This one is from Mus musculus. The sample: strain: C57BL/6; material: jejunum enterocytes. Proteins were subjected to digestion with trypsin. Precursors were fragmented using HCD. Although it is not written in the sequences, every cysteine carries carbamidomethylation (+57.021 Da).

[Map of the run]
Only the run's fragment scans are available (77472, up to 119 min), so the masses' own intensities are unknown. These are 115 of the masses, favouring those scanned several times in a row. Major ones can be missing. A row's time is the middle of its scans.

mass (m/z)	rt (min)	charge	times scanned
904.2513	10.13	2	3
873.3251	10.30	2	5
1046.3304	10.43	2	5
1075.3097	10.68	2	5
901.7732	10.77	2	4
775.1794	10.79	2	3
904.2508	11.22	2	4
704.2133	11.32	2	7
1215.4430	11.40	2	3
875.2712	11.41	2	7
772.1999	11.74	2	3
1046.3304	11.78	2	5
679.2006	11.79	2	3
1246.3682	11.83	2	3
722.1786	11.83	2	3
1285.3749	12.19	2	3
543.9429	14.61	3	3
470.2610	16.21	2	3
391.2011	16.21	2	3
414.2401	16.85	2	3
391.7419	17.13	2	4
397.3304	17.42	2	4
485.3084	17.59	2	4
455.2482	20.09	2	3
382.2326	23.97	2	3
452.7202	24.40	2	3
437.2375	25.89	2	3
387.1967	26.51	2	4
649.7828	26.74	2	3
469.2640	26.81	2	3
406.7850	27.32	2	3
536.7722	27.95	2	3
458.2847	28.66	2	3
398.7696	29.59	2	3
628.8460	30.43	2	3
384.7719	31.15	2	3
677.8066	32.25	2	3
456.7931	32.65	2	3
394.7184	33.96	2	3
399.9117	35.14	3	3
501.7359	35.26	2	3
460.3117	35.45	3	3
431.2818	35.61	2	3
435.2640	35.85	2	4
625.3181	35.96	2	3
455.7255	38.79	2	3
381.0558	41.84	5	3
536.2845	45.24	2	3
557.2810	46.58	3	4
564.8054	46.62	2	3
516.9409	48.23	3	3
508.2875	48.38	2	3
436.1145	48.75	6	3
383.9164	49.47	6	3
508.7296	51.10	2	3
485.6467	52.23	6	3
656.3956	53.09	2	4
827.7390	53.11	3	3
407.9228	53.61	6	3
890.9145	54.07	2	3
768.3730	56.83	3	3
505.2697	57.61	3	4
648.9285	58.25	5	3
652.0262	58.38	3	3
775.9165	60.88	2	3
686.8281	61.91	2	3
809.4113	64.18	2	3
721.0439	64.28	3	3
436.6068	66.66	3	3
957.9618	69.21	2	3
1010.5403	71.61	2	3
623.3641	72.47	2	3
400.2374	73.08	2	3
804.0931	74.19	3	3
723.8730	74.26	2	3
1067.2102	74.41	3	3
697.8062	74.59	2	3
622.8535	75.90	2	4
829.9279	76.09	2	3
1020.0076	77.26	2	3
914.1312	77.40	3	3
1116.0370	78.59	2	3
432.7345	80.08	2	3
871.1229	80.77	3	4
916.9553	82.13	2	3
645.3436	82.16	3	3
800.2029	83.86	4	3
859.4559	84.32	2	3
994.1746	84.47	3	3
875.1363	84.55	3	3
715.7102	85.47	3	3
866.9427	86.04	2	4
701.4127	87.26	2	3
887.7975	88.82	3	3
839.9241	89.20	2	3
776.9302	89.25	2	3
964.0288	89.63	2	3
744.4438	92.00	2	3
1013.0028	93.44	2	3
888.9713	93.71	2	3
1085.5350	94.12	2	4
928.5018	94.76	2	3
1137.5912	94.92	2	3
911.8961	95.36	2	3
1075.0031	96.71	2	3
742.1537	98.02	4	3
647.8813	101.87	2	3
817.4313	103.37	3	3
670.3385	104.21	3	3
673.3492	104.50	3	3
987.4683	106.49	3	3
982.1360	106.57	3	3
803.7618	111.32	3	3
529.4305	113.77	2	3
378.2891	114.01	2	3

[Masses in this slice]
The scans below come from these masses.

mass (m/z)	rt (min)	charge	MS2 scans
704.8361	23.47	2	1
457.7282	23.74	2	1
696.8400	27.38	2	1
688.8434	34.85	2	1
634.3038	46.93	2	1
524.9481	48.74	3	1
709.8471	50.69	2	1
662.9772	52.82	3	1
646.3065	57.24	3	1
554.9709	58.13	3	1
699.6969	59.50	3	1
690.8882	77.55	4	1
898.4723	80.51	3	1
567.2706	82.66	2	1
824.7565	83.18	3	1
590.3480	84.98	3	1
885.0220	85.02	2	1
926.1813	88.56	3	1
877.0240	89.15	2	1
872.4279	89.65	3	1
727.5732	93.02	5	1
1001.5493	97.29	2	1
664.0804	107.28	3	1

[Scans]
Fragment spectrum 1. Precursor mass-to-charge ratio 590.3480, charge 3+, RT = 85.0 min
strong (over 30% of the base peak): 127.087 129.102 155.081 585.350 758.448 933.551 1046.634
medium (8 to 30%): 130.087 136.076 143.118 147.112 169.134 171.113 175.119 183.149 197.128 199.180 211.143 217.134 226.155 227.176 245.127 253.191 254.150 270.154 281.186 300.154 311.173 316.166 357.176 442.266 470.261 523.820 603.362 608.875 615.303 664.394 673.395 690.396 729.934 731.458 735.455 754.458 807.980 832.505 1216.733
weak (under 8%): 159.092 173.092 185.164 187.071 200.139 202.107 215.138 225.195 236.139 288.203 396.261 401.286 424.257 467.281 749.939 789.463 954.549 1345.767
Assigned peaks:
y1+: 175.12
y2+: 288.20
y3+: 401.29
y4+: 603.36
y5+: 731.46
y6+: 832.51
y7+: 933.55
y7++: 467.28
y8+: 1046.63
y8++: 523.82
y10+: 1216.73
y10++: 608.88
y11+: 1345.77
y11++: 673.40
y12++: 729.93
y13++: 758.45
y14++: 807.98
b2+: 155.08
b3+: 254.15
b4+: 311.17
b5+: 424.26
y4-H2O+: 585.35
y11-H2O++: 664.39
y13-NH3++: 749.94
b3-H2O+: 236.14
a2+: 127.09
a3+: 226.16
a5+: 396.26
internal GL-CO: 143.12
internal PV-CO: 169.13
internal GL: 171.11
internal EG: 187.07
internal PV: 197.13
internal LL-CO: 199.18
internal LT: 215.14
internal LL: 227.18
internal GLE: 300.15
internal W(+15.99)L: 316.17
internal GLEG: 357.18
Imm-W: 159.09
Peptide: GPVGLEGLLTTKW(+15.99)LLR
Reliability: 0.90
Other candidates: none

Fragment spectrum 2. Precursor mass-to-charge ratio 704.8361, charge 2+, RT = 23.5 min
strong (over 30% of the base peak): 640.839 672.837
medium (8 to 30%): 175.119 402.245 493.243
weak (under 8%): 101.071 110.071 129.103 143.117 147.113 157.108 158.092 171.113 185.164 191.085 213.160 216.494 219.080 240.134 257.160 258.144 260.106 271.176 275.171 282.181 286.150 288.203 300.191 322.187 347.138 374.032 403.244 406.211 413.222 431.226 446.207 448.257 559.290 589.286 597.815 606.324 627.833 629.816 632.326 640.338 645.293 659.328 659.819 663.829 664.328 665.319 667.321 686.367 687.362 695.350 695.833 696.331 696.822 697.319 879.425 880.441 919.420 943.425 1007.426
Assigned peaks:
y1+: 175.12
y3+: 402.25
b9+: 1007.43
y1-H2O+: 157.11
y1-NH3+: 158.09
y2-NH3+: 286.15
b9-CH4SO+: 943.43
p-CH4SO++: 672.84
p-H2O++: 695.83
p-NH3++: 696.33
Imm-Q: 101.07
Peptide: RM(+15.99)M(+15.99)EVAAADVQR
Reliability: 0.60
Other candidates: another sequence or form [0.40]

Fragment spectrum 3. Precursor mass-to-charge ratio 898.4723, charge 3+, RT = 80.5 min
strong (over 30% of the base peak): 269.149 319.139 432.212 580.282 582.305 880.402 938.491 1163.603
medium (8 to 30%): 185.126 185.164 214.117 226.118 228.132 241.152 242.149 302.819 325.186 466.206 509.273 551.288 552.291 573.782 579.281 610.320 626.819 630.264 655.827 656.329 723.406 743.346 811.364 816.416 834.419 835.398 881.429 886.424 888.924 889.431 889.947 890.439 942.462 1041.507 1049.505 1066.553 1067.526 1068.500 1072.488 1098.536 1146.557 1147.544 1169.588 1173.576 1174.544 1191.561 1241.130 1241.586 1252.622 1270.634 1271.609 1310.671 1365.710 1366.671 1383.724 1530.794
Assigned peaks:
y4+: 509.27
y5+: 610.32
y6+: 723.41
y8+: 938.49
y9+: 1066.55
y10+: 1163.60
y10++: 582.31
y11+: 1310.67
b2+: 185.13
b3+: 242.15
b12+: 1169.59
b13+: 1270.63
b14+: 1383.72
b15+: 1530.79
y10-NH3++: 573.78
b4-H2O+: 325.19
b13-H2O+: 1252.62
b13-H2O++: 626.82
b14-H2O+: 1365.71
Peptide: LAGTVYLDHAGATLFPQSQLTNFTK
Reliability: 0.99
Other candidates: none

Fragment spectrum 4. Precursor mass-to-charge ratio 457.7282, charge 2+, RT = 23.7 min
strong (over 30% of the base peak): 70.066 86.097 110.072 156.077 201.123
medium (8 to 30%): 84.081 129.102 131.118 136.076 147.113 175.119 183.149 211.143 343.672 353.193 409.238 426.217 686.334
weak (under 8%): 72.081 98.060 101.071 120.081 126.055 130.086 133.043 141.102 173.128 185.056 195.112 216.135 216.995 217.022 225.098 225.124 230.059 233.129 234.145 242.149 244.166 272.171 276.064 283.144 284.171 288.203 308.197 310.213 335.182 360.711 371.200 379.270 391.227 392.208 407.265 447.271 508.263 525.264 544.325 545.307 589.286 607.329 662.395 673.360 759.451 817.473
Assigned peaks:
y1+: 175.12
y3+: 426.22
y4+: 589.29
y5+: 686.33
y5++: 343.67
a2+: 201.12
Imm-P: 70.07
Imm-L/I: 86.10
Imm-H: 110.07
Imm-Y: 136.08
Peptide: DIPYHNR
Reliability: 0.90
Other candidates: none

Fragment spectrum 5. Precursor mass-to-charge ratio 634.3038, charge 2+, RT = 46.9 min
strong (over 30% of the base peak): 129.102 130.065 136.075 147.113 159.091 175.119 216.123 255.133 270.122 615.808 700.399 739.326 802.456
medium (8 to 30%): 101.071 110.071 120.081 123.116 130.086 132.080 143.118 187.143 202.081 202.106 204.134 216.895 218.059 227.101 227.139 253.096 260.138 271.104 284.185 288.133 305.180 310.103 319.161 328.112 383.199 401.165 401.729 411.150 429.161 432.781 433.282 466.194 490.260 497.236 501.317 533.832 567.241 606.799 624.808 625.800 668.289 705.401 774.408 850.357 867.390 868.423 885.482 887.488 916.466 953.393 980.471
Assigned peaks:
y1+: 147.11
y2+: 204.13
y3+: 319.16
y4+: 466.19
y5+: 567.24
y6+: 668.29
y7+: 739.33
y8+: 867.39
y9+: 980.47
b2+: 288.13
y1-H2O+: 129.10
y1-NH3+: 130.09
y8-NH3+: 850.36
y9-CH4SO+: 916.47
b2-H2O+: 270.12
a2+: 260.14
Imm-Q: 101.07
Imm-W: 159.09
Peptide: WTLQATTM(+15.99)N(+0.98)GK
Reliability: 0.99
Other candidates: none

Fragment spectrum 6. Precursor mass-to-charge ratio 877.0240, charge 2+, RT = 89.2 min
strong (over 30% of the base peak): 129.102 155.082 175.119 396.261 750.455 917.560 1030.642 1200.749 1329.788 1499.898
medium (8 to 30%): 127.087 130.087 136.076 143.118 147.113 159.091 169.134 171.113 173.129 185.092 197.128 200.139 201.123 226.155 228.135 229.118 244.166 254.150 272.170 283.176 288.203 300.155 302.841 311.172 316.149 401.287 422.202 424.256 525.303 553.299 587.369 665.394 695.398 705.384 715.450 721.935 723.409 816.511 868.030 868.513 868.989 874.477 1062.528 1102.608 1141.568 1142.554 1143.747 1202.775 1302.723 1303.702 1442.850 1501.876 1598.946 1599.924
Against scan 1, the neutral mass is about 15.99 Da lighter. The peaks in common include scan 1's b2+, b3+, b4+, b5+, y1+, y2+ and y3+. Moved by the same mass: scan 1's y4+ to 587.37, y6+ to 816.51, y7+ to 917.56, y8+ to 1030.64, y10+ to 1200.75.
Assigned peaks:
y1+: 175.12
y2+: 288.20
y3+: 401.29
y4+: 587.37
y6+: 816.51
y7+: 917.56
y8+: 1030.64
y10+: 1200.75
y11+: 1329.79
y11++: 665.39
y12++: 721.94
y13+: 1499.90
y13++: 750.46
y14+: 1598.95
b2+: 155.08
b3+: 254.15
b4+: 311.17
b5+: 424.26
b6+: 553.30
b8+: 723.41
a2+: 127.09
a3+: 226.16
a4+: 283.18
a5+: 396.26
a6+: 525.30
p-H2O++: 868.03
p-NH3++: 868.51
internal GL-CO: 143.12
internal PV-CO: 169.13
internal GL: 171.11
internal PV: 197.13
internal GLE: 300.16
Imm-W: 159.09
Peptide: GPVGLEGLLTTKWLLR
Reliability: 0.99
Other candidates: none

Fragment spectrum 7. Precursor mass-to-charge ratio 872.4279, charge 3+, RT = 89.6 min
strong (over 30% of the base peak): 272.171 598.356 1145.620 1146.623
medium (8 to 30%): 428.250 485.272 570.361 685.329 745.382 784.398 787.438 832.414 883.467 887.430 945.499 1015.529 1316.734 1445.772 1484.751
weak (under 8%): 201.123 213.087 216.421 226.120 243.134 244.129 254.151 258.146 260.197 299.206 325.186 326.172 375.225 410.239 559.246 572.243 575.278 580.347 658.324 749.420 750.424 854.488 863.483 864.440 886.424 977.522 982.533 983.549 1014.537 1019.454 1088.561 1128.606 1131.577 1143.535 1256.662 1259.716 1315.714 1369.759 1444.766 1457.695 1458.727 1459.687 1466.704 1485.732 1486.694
Assigned peaks:
y2+: 272.17
y5+: 575.28
y7+: 745.38
y8+: 832.41
y9+: 945.50
y10+: 1131.58
b5+: 572.24
b6+: 685.33
b7+: 784.40
b8+: 883.47
b9+: 982.53
internal LSG: 258.15
Peptide: SHEFALVVVNDDSAWLSGLTSDPR
Reliability: 0.90
Other candidates: none
Probable second peptide in the scan: GLKEGIPALDNFLDKL, charge 2, m/z 871.99; its peaks: y2+ 260.20, b3+ 299.21, y3+ 375.23, b4+ 428.25, b5+ 485.27, b6+ 598.36, y6+ 749.42, y7+ 864.44, y8+ 977.52, y10+ 1145.62, y13+ 1444.77

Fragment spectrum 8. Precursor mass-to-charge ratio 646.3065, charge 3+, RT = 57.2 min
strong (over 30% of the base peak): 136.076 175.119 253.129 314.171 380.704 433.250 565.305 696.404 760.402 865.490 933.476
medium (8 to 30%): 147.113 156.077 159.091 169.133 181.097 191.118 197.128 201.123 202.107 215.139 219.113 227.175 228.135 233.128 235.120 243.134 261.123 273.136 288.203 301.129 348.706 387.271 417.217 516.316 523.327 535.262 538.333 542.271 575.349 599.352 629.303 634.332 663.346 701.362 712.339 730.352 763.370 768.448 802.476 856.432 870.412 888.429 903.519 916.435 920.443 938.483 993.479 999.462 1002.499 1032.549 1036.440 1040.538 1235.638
Assigned peaks:
y1+: 175.12
y2+: 288.20
y3+: 387.27
y4+: 516.32
y5+: 663.35
y6+: 760.40
y6++: 380.70
b5+: 542.27
b6+: 629.30
b7+: 730.35
b8+: 916.44
y5-CH4SO+: 599.35
y6-CH4SO+: 696.40
y6-CH4SO++: 348.71
y7-CH4SO+: 856.43
b7-H2O+: 712.34
b9-H2O+: 999.46
a8+: 888.43
Imm-W: 159.09
Peptide: GTFVHSTWTCPM(+15.99)EVLR
Reliability: 0.99
Other candidates: none

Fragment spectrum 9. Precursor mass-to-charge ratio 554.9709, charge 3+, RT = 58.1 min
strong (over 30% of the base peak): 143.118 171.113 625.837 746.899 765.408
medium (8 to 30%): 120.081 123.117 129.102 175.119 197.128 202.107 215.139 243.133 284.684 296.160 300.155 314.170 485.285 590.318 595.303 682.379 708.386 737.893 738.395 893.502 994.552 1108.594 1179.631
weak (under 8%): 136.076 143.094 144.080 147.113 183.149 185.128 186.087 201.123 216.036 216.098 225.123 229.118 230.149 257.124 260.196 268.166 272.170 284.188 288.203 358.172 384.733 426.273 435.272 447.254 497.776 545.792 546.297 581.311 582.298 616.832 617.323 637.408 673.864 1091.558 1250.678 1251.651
Assigned peaks:
y1+: 175.12
y2+: 288.20
y3+: 435.27
y4+: 595.30
y5+: 708.39
y6+: 765.41
y7+: 893.50
y7++: 447.25
y8+: 994.55
y8++: 497.78
y9+: 1108.59
y10+: 1179.63
y10++: 590.32
y11+: 1250.68
y11++: 625.84
y12++: 682.38
y13++: 746.90
b2+: 171.11
b3+: 300.16
y9-NH3+: 1091.56
y9-H2O++: 545.79
y10-H2O++: 581.31
y11-H2O++: 616.83
y11-NH3++: 617.32
y12-NH3++: 673.86
y13-H2O++: 737.89
a2+: 143.12
internal LA: 185.13
internal AN: 186.09
internal VE-CO: 201.12
internal EL-CO: 215.14
internal NT: 216.10
internal EL-H2O: 225.12
internal VE: 229.12
internal TK: 230.15
internal EL: 243.13
internal AAN: 257.12
internal ELA-H2O: 296.16
internal ELA: 314.17
internal AANT: 358.17
Imm-F: 120.08
y13-H2O++ M+1: 738.40
Peptide: AVELAANTKGICFIR
Reliability: 0.99
Other candidates: none

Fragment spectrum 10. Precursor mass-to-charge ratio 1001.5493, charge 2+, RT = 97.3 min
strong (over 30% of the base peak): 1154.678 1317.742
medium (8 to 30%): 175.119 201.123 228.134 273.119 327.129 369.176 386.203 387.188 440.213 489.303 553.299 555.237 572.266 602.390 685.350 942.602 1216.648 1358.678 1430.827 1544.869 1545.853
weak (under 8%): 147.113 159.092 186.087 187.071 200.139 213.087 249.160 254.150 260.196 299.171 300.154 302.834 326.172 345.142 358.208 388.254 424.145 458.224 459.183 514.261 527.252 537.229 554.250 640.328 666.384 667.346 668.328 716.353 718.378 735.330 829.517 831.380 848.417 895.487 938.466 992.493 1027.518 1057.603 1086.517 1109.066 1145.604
Assigned peaks:
y1+: 147.11
y2+: 260.20
y4+: 388.25
y5+: 489.30
y6+: 602.39
y8+: 829.52
y9+: 942.60
y11+: 1154.68
y12+: 1317.74
y13+: 1430.83
y14+: 1544.87
b2+: 187.07
b3+: 300.15
b4+: 387.19
b5+: 458.22
b6+: 572.27
b7+: 685.35
b8+: 848.42
b4-H2O+: 369.18
b5-H2O+: 440.21
b6-H2O+: 554.25
b6-NH3+: 555.24
b7-H2O+: 667.35
b7-NH3+: 668.33
b8-NH3+: 831.38
internal AN: 186.09
internal NI-CO: 200.14
internal IS: 201.12
internal PD: 213.09
internal NI: 228.13
internal SAN: 273.12
internal ANI: 299.17
internal PDI: 326.17
internal ISAN: 386.20
internal PDINI: 553.30
internal PDINII: 666.38
Peptide: ADISANIYPDINIITGALK
Reliability: 0.99
Other candidates: none

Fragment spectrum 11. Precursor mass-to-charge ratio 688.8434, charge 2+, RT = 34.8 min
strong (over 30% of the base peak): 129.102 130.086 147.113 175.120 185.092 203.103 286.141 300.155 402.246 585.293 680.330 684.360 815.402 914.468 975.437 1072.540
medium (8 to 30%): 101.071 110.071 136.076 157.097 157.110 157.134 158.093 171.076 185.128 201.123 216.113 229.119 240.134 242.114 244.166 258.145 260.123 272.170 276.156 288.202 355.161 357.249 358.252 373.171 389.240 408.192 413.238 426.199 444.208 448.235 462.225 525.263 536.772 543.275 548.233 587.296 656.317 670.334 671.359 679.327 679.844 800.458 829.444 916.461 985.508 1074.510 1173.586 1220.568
Assigned peaks:
y1+: 175.12
y2+: 288.20
y3+: 448.24
y4+: 585.29
y5+: 684.36
y6+: 815.40
y7+: 914.47
y8+: 985.51
y9+: 1072.54
y9++: 536.77
y10+: 1173.59
y10++: 587.30
b2+: 203.10
y1-H2O+: 157.11
y1-NH3+: 158.09
b2-H2O+: 185.09
b3-H2O+: 286.14
b4-H2O+: 373.17
b5-H2O+: 444.21
b6-H2O+: 543.28
a3+: 276.16
internal SAV-H2O: 240.13
internal TSA-H2O: 242.11
internal SAV: 258.15
internal TSA: 260.12
Imm-H: 110.07
Peptide: TTTSAVMVHCLR at M+1
Reliability: 0.90
Other candidates: none

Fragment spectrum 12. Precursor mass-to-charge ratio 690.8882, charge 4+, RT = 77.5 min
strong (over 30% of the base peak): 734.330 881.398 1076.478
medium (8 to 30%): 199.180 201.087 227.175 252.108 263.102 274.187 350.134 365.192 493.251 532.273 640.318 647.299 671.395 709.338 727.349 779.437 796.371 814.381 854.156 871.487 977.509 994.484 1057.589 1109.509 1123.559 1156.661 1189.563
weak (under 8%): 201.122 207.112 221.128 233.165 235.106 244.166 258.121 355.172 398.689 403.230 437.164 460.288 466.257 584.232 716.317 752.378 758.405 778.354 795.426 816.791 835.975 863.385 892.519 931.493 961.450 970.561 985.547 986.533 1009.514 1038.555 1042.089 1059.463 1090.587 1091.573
Assigned peaks:
y4+: 460.29
y11++: 671.40
y13++: 779.44
y14++: 835.98
y15++: 892.52
y17++: 985.55
y18++: 1042.09
y22+++: 854.16
b2+: 201.09
b9+: 977.51
b10+: 1090.59
Peptide: AEIINHLADLLTDQREEILLANKK
Reliability: 0.90
Other candidates: none
Probable second peptide in the scan: HNIQFSSFDIFSDEEVR, charge 3, m/z 690.66; its peaks: b2+ 252.11, y2+ 274.19, b3+ 365.19, y3+ 403.23, b4+ 493.25, y4+ 532.27, b5+ 640.32, y5+ 647.30, b6+ 727.35, y6+ 734.33, b7+ 814.38, y7+ 881.40, b8+ 961.45, y8+ 994.48, b9+ 1076.48, y9+ 1109.51, b10+ 1189.56

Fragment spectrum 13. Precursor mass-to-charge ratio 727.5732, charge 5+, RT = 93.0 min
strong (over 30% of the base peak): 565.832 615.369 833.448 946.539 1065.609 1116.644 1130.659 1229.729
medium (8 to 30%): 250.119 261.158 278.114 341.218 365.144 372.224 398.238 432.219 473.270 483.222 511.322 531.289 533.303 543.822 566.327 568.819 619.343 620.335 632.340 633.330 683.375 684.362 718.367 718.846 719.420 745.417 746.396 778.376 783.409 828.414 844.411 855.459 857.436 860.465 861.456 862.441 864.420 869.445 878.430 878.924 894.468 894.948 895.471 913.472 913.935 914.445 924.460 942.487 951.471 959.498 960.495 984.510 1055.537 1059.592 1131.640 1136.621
Assigned peaks:
y7+: 855.46
y9+: 1065.61
y9++: 533.30
y10+: 1136.62
y10++: 568.82
y11++: 619.34
y13++: 683.38
y15++: 783.41
b5+: 398.24
b6+: 511.32
b9+: 913.47
b10+: 984.51
b15++: 778.38
b17++: 878.43
b18++: 913.94
b9-H2O+: 895.47
b17++ M+1: 878.92
Peptide: VAAGVLCELAQDKEAAEAIEAEGATAPLTELLHSR
Reliability: 0.90
Other candidates: none

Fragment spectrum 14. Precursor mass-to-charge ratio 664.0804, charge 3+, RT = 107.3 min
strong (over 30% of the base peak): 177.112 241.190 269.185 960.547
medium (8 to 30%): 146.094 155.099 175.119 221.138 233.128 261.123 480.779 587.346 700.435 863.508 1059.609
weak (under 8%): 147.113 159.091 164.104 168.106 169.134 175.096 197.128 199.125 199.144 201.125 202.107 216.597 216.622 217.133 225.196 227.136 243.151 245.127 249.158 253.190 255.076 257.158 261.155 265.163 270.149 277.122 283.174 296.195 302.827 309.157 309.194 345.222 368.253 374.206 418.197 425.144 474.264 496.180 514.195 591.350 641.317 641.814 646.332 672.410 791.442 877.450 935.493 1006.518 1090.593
Assigned peaks: none made
Peptide: no peptide assigned

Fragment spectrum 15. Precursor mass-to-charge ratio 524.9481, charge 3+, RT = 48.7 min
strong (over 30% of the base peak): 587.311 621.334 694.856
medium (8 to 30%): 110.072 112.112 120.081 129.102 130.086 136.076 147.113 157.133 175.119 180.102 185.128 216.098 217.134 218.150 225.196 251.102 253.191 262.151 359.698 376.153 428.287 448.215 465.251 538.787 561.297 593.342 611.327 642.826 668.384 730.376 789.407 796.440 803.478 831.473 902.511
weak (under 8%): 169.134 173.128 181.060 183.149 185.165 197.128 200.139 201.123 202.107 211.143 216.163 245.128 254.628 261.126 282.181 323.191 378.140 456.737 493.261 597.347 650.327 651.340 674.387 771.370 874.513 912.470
Assigned peaks:
y1+: 175.12
y7++: 465.25
y8++: 538.79
y9++: 587.31
y10++: 651.34
y11++: 694.86
y12++: 730.38
b2+: 185.13
y7-NH3+: 912.47
y7-NH3++: 456.74
y10-NH3++: 642.83
a2+: 157.13
Imm-F: 120.08
Peptide: LASQPFPFQRPER
Reliability: 0.99
Other candidates: none
Probable second peptide in the scan: LM(+15.99)DLLADSR, charge 2, m/z 525.27; its peaks: b2+ 261.13, y2+ 262.15, b3+ 376.15, y4+ 448.22, y5+ 561.30, y6+ 674.39, y7+ 789.41

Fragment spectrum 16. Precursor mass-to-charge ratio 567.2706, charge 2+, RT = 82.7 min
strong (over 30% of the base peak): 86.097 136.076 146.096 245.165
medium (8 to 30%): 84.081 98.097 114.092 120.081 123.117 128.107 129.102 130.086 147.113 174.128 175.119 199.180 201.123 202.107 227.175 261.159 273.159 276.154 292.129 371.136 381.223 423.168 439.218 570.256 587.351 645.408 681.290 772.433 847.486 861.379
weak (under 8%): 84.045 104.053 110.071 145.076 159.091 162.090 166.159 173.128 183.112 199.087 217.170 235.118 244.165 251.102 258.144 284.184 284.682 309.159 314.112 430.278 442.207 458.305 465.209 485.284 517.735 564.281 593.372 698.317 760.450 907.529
Assigned peaks:
y1+: 147.11
y2+: 276.15
y3+: 439.22
y4+: 570.26
y5+: 698.32
y6+: 861.38
b2+: 273.16
b4+: 564.28
y1-H2O+: 129.10
y1-NH3+: 130.09
y2-H2O+: 258.14
y5-NH3+: 681.29
a1+: 98.10
a2+: 245.17
internal YQM: 423.17
Imm-E-H2O: 84.05
Imm-K-NH3: 84.08
Imm-M: 104.05
Imm-F: 120.08
Imm-Y: 136.08
Peptide: (+26.02)-VFYQMYEK
Reliability: 0.85
Other candidates: another sequence or form [0.15]

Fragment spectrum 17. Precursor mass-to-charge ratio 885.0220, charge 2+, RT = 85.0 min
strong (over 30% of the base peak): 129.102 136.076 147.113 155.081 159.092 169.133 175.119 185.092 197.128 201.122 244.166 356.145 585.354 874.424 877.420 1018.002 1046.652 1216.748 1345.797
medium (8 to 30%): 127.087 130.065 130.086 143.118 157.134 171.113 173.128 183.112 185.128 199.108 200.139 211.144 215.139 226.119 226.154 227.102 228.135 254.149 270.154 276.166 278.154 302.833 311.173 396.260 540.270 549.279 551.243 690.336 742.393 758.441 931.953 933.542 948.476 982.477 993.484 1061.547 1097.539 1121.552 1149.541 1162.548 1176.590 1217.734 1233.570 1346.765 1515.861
Same neutral mass as scan 1, at another charge and at about the same time. The peaks in common include that scan's b3+, b4+, y1+, y7+, y8+, y10+, y11+ and y13++.
Assigned peaks:
y1+: 175.12
y7+: 933.54
y8+: 1046.65
y10+: 1216.75
y11+: 1345.80
y13+: 1515.86
y13++: 758.44
b2+: 155.08
b3+: 254.15
b4+: 311.17
y4-H2O+: 585.35
a2+: 127.09
a3+: 226.15
Imm-W: 159.09
Peptide: GPVGLEGLLTTKW(+15.99)LLR
Reliability: 0.65
Other candidates: another sequence or form [0.35]

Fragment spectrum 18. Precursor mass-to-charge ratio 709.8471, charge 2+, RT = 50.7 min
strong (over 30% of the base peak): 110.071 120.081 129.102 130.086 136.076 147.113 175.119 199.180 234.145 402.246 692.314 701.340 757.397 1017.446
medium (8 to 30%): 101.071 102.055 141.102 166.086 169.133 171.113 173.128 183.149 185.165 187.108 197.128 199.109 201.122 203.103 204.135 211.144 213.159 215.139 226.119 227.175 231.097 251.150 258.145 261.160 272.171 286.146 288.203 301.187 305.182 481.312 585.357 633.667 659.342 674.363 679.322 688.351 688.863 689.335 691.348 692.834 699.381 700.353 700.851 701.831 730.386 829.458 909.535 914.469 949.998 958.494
Assigned peaks:
y1+: 175.12
y3+: 402.25
y6+: 659.34
y7+: 730.39
y8+: 829.46
y9+: 958.49
b9+: 1017.45
y2-NH3+: 286.15
p-H2O++: 700.85
p-NH3++: 701.34
Imm-Q: 101.07
Imm-E: 102.06
Peptide: (+26.02)-RMM(+15.99)EVAAADVQR
Reliability: 0.70
Other candidates: (+26.02)-RM(+15.99)MEVAAADVQR [0.20]
Too few site-determining ions to place the modification firmly.

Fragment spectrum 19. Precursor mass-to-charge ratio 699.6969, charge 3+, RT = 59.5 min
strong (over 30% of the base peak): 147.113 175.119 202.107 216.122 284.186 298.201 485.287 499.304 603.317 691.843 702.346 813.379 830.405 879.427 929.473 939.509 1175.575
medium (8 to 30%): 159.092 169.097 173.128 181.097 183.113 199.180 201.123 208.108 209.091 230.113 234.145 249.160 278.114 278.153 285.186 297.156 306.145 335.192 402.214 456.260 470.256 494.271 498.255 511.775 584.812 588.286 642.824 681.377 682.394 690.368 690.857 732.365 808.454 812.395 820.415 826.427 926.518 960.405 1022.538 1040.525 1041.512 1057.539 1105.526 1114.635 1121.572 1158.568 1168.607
Assigned peaks:
y1+: 147.11
y2+: 234.15
y3+: 335.19
y4+: 498.26
y6+: 702.35
y7+: 830.41
y8+: 929.47
y9+: 1057.54
y10+: 1158.57
b4+: 494.27
b7+: 826.43
b8+: 939.51
b8++: 470.26
b10+: 1168.61
b10++: 584.81
y3-H2O++: 159.09
y7-H2O+: 812.40
y7-NH3+: 813.38
b9-H2O+: 1022.54
b9-H2O++: 511.78
Peptide: KDHIFQGLTQVQGFYTSK
Reliability: 0.99
Other candidates: none

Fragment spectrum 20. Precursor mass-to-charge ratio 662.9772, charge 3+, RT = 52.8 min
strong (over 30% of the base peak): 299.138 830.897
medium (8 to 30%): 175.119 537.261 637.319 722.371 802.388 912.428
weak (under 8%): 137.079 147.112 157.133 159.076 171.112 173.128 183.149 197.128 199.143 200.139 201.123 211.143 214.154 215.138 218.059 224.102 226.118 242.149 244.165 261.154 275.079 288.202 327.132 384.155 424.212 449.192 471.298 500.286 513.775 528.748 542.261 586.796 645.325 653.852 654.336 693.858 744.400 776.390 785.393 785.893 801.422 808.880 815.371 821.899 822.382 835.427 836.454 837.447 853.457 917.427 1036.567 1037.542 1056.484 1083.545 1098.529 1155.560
Assigned peaks:
y1+: 175.12
y3+: 449.19
y6++: 424.21
y8++: 537.26
y9++: 586.80
y10++: 637.32
y11++: 693.86
y12++: 722.37
y13++: 802.39
y14++: 830.90
y15++: 912.43
b2+: 327.13
b3+: 384.16
y8-NH3+: 1056.48
y8-NH3++: 528.75
y9-NH3+: 1155.56
y14-H2O++: 821.90
y14-NH3++: 822.38
a2+: 299.14
internal GL: 171.11
internal TV-CO: 173.13
internal VP: 197.13
internal TV: 201.12
internal LT: 215.14
internal GC: 218.06
internal NC: 275.08
Peptide: YYGCGLTVPERLENCR
Reliability: 0.99
Other candidates: none

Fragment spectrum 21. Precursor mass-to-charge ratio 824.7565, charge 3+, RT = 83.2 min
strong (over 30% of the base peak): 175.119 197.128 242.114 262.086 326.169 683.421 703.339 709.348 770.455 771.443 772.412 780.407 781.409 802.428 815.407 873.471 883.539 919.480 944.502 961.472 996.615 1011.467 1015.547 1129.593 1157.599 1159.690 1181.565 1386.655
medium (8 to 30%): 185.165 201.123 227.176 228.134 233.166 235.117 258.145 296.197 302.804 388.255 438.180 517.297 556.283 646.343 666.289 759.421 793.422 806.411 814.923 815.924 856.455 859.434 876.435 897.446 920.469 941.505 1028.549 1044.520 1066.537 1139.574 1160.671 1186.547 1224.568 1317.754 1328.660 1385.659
Assigned peaks:
y3+: 388.26
y4+: 517.30
y5+: 646.34
y6+: 759.42
y7+: 873.47
y8+: 944.50
y9+: 1015.55
y10+: 1129.59
b9+: 1028.55
b10+: 1157.60
y2-NH3+: 258.15
y7-NH3+: 856.46
y10-H2O++: 556.28
b10-H2O+: 1139.57
a2+: 233.17
Peptide: IFPHLYLGSEWNAANLEELQK
Reliability: 0.99
Other candidates: none

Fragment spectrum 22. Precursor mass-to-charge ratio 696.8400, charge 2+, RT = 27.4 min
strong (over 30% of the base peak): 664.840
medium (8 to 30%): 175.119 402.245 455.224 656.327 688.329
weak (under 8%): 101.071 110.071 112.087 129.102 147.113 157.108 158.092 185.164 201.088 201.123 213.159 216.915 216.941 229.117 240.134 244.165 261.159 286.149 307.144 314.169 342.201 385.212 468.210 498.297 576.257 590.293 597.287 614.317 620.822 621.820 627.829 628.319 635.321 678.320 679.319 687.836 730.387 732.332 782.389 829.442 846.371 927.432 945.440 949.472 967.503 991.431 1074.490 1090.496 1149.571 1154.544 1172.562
Assigned peaks:
y1+: 175.12
y3+: 402.25
y7+: 730.39
y8+: 829.44
b9+: 991.43
b10+: 1090.50
y1-H2O+: 157.11
y1-NH3+: 158.09
y2-NH3+: 286.15
y3-NH3+: 385.21
b9-CH4SO+: 927.43
p-CH4SO++: 664.84
p-H2O++: 687.84
p-NH3++: 688.33
Imm-Q: 101.07
Imm-R-NH3: 112.09
Peptide: RMM(+15.99)EVAAADVQR
Reliability: 0.50
Other candidates: RM(+15.99)MEVAAADVQR [0.40]
Too few site-determining ions to place the modification firmly.

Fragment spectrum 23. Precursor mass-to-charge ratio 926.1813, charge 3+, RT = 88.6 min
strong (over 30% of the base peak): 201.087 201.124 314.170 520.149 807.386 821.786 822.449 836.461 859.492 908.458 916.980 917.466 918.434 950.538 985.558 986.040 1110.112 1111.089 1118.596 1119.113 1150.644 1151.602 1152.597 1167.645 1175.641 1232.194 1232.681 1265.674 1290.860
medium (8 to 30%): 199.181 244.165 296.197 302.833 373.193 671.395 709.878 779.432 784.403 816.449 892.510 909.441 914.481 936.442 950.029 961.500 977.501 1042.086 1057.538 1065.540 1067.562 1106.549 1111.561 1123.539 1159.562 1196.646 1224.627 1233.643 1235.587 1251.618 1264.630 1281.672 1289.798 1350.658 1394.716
Assigned peaks:
y11++: 671.40
y13++: 779.43
y15++: 892.51
y16++: 950.03
y17++: 985.56
y18++: 1042.09
y20++: 1175.64
y21++: 1232.19
y21+++: 821.79
b2+: 201.09
b3+: 314.17
y19-NH3++: 1110.11
y16++ M+1: 950.54
Peptide: AEIINH(+15.99)LADLLTDQREEILLANKK
Reliability: 0.40
Other candidates: another sequence or form [0.60]

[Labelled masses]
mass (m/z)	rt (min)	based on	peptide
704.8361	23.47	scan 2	RM(+15.99)M(+15.99)EVAAADVQR (uncertain)
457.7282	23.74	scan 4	DIPYHNR
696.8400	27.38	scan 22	RMM(+15.99)EVAAADVQR (site uncertain)
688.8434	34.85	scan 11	TTTSAVMVHCLR at M+1
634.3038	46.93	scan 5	WTLQATTM(+15.99)N(+0.98)GK
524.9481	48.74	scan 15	LASQPFPFQRPER
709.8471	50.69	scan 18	(+26.02)-RMM(+15.99)EVAAADVQR (site uncertain)
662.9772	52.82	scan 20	YYGCGLTVPERLENCR
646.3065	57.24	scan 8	GTFVHSTWTCPM(+15.99)EVLR
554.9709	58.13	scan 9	AVELAANTKGICFIR
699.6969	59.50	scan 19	KDHIFQGLTQVQGFYTSK
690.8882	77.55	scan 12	AEIINHLADLLTDQREEILLANKK
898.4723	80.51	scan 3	LAGTVYLDHAGATLFPQSQLTNFTK
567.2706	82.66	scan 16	(+26.02)-VFYQMYEK
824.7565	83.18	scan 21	IFPHLYLGSEWNAANLEELQK
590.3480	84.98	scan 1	GPVGLEGLLTTKW(+15.99)LLR
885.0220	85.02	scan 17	GPVGLEGLLTTKW(+15.99)LLR (uncertain)
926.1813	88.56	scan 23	AEIINH(+15.99)LADLLTDQREEILLANKK (only a guess)
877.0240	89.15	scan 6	GPVGLEGLLTTKWLLR
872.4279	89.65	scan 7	SHEFALVVVNDDSAWLSGLTSDPR
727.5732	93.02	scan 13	VAAGVLCELAQDKEAAEAIEAEGATAPLTELLHSR
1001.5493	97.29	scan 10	ADISANIYPDINIITGALK
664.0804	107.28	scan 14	unlabelled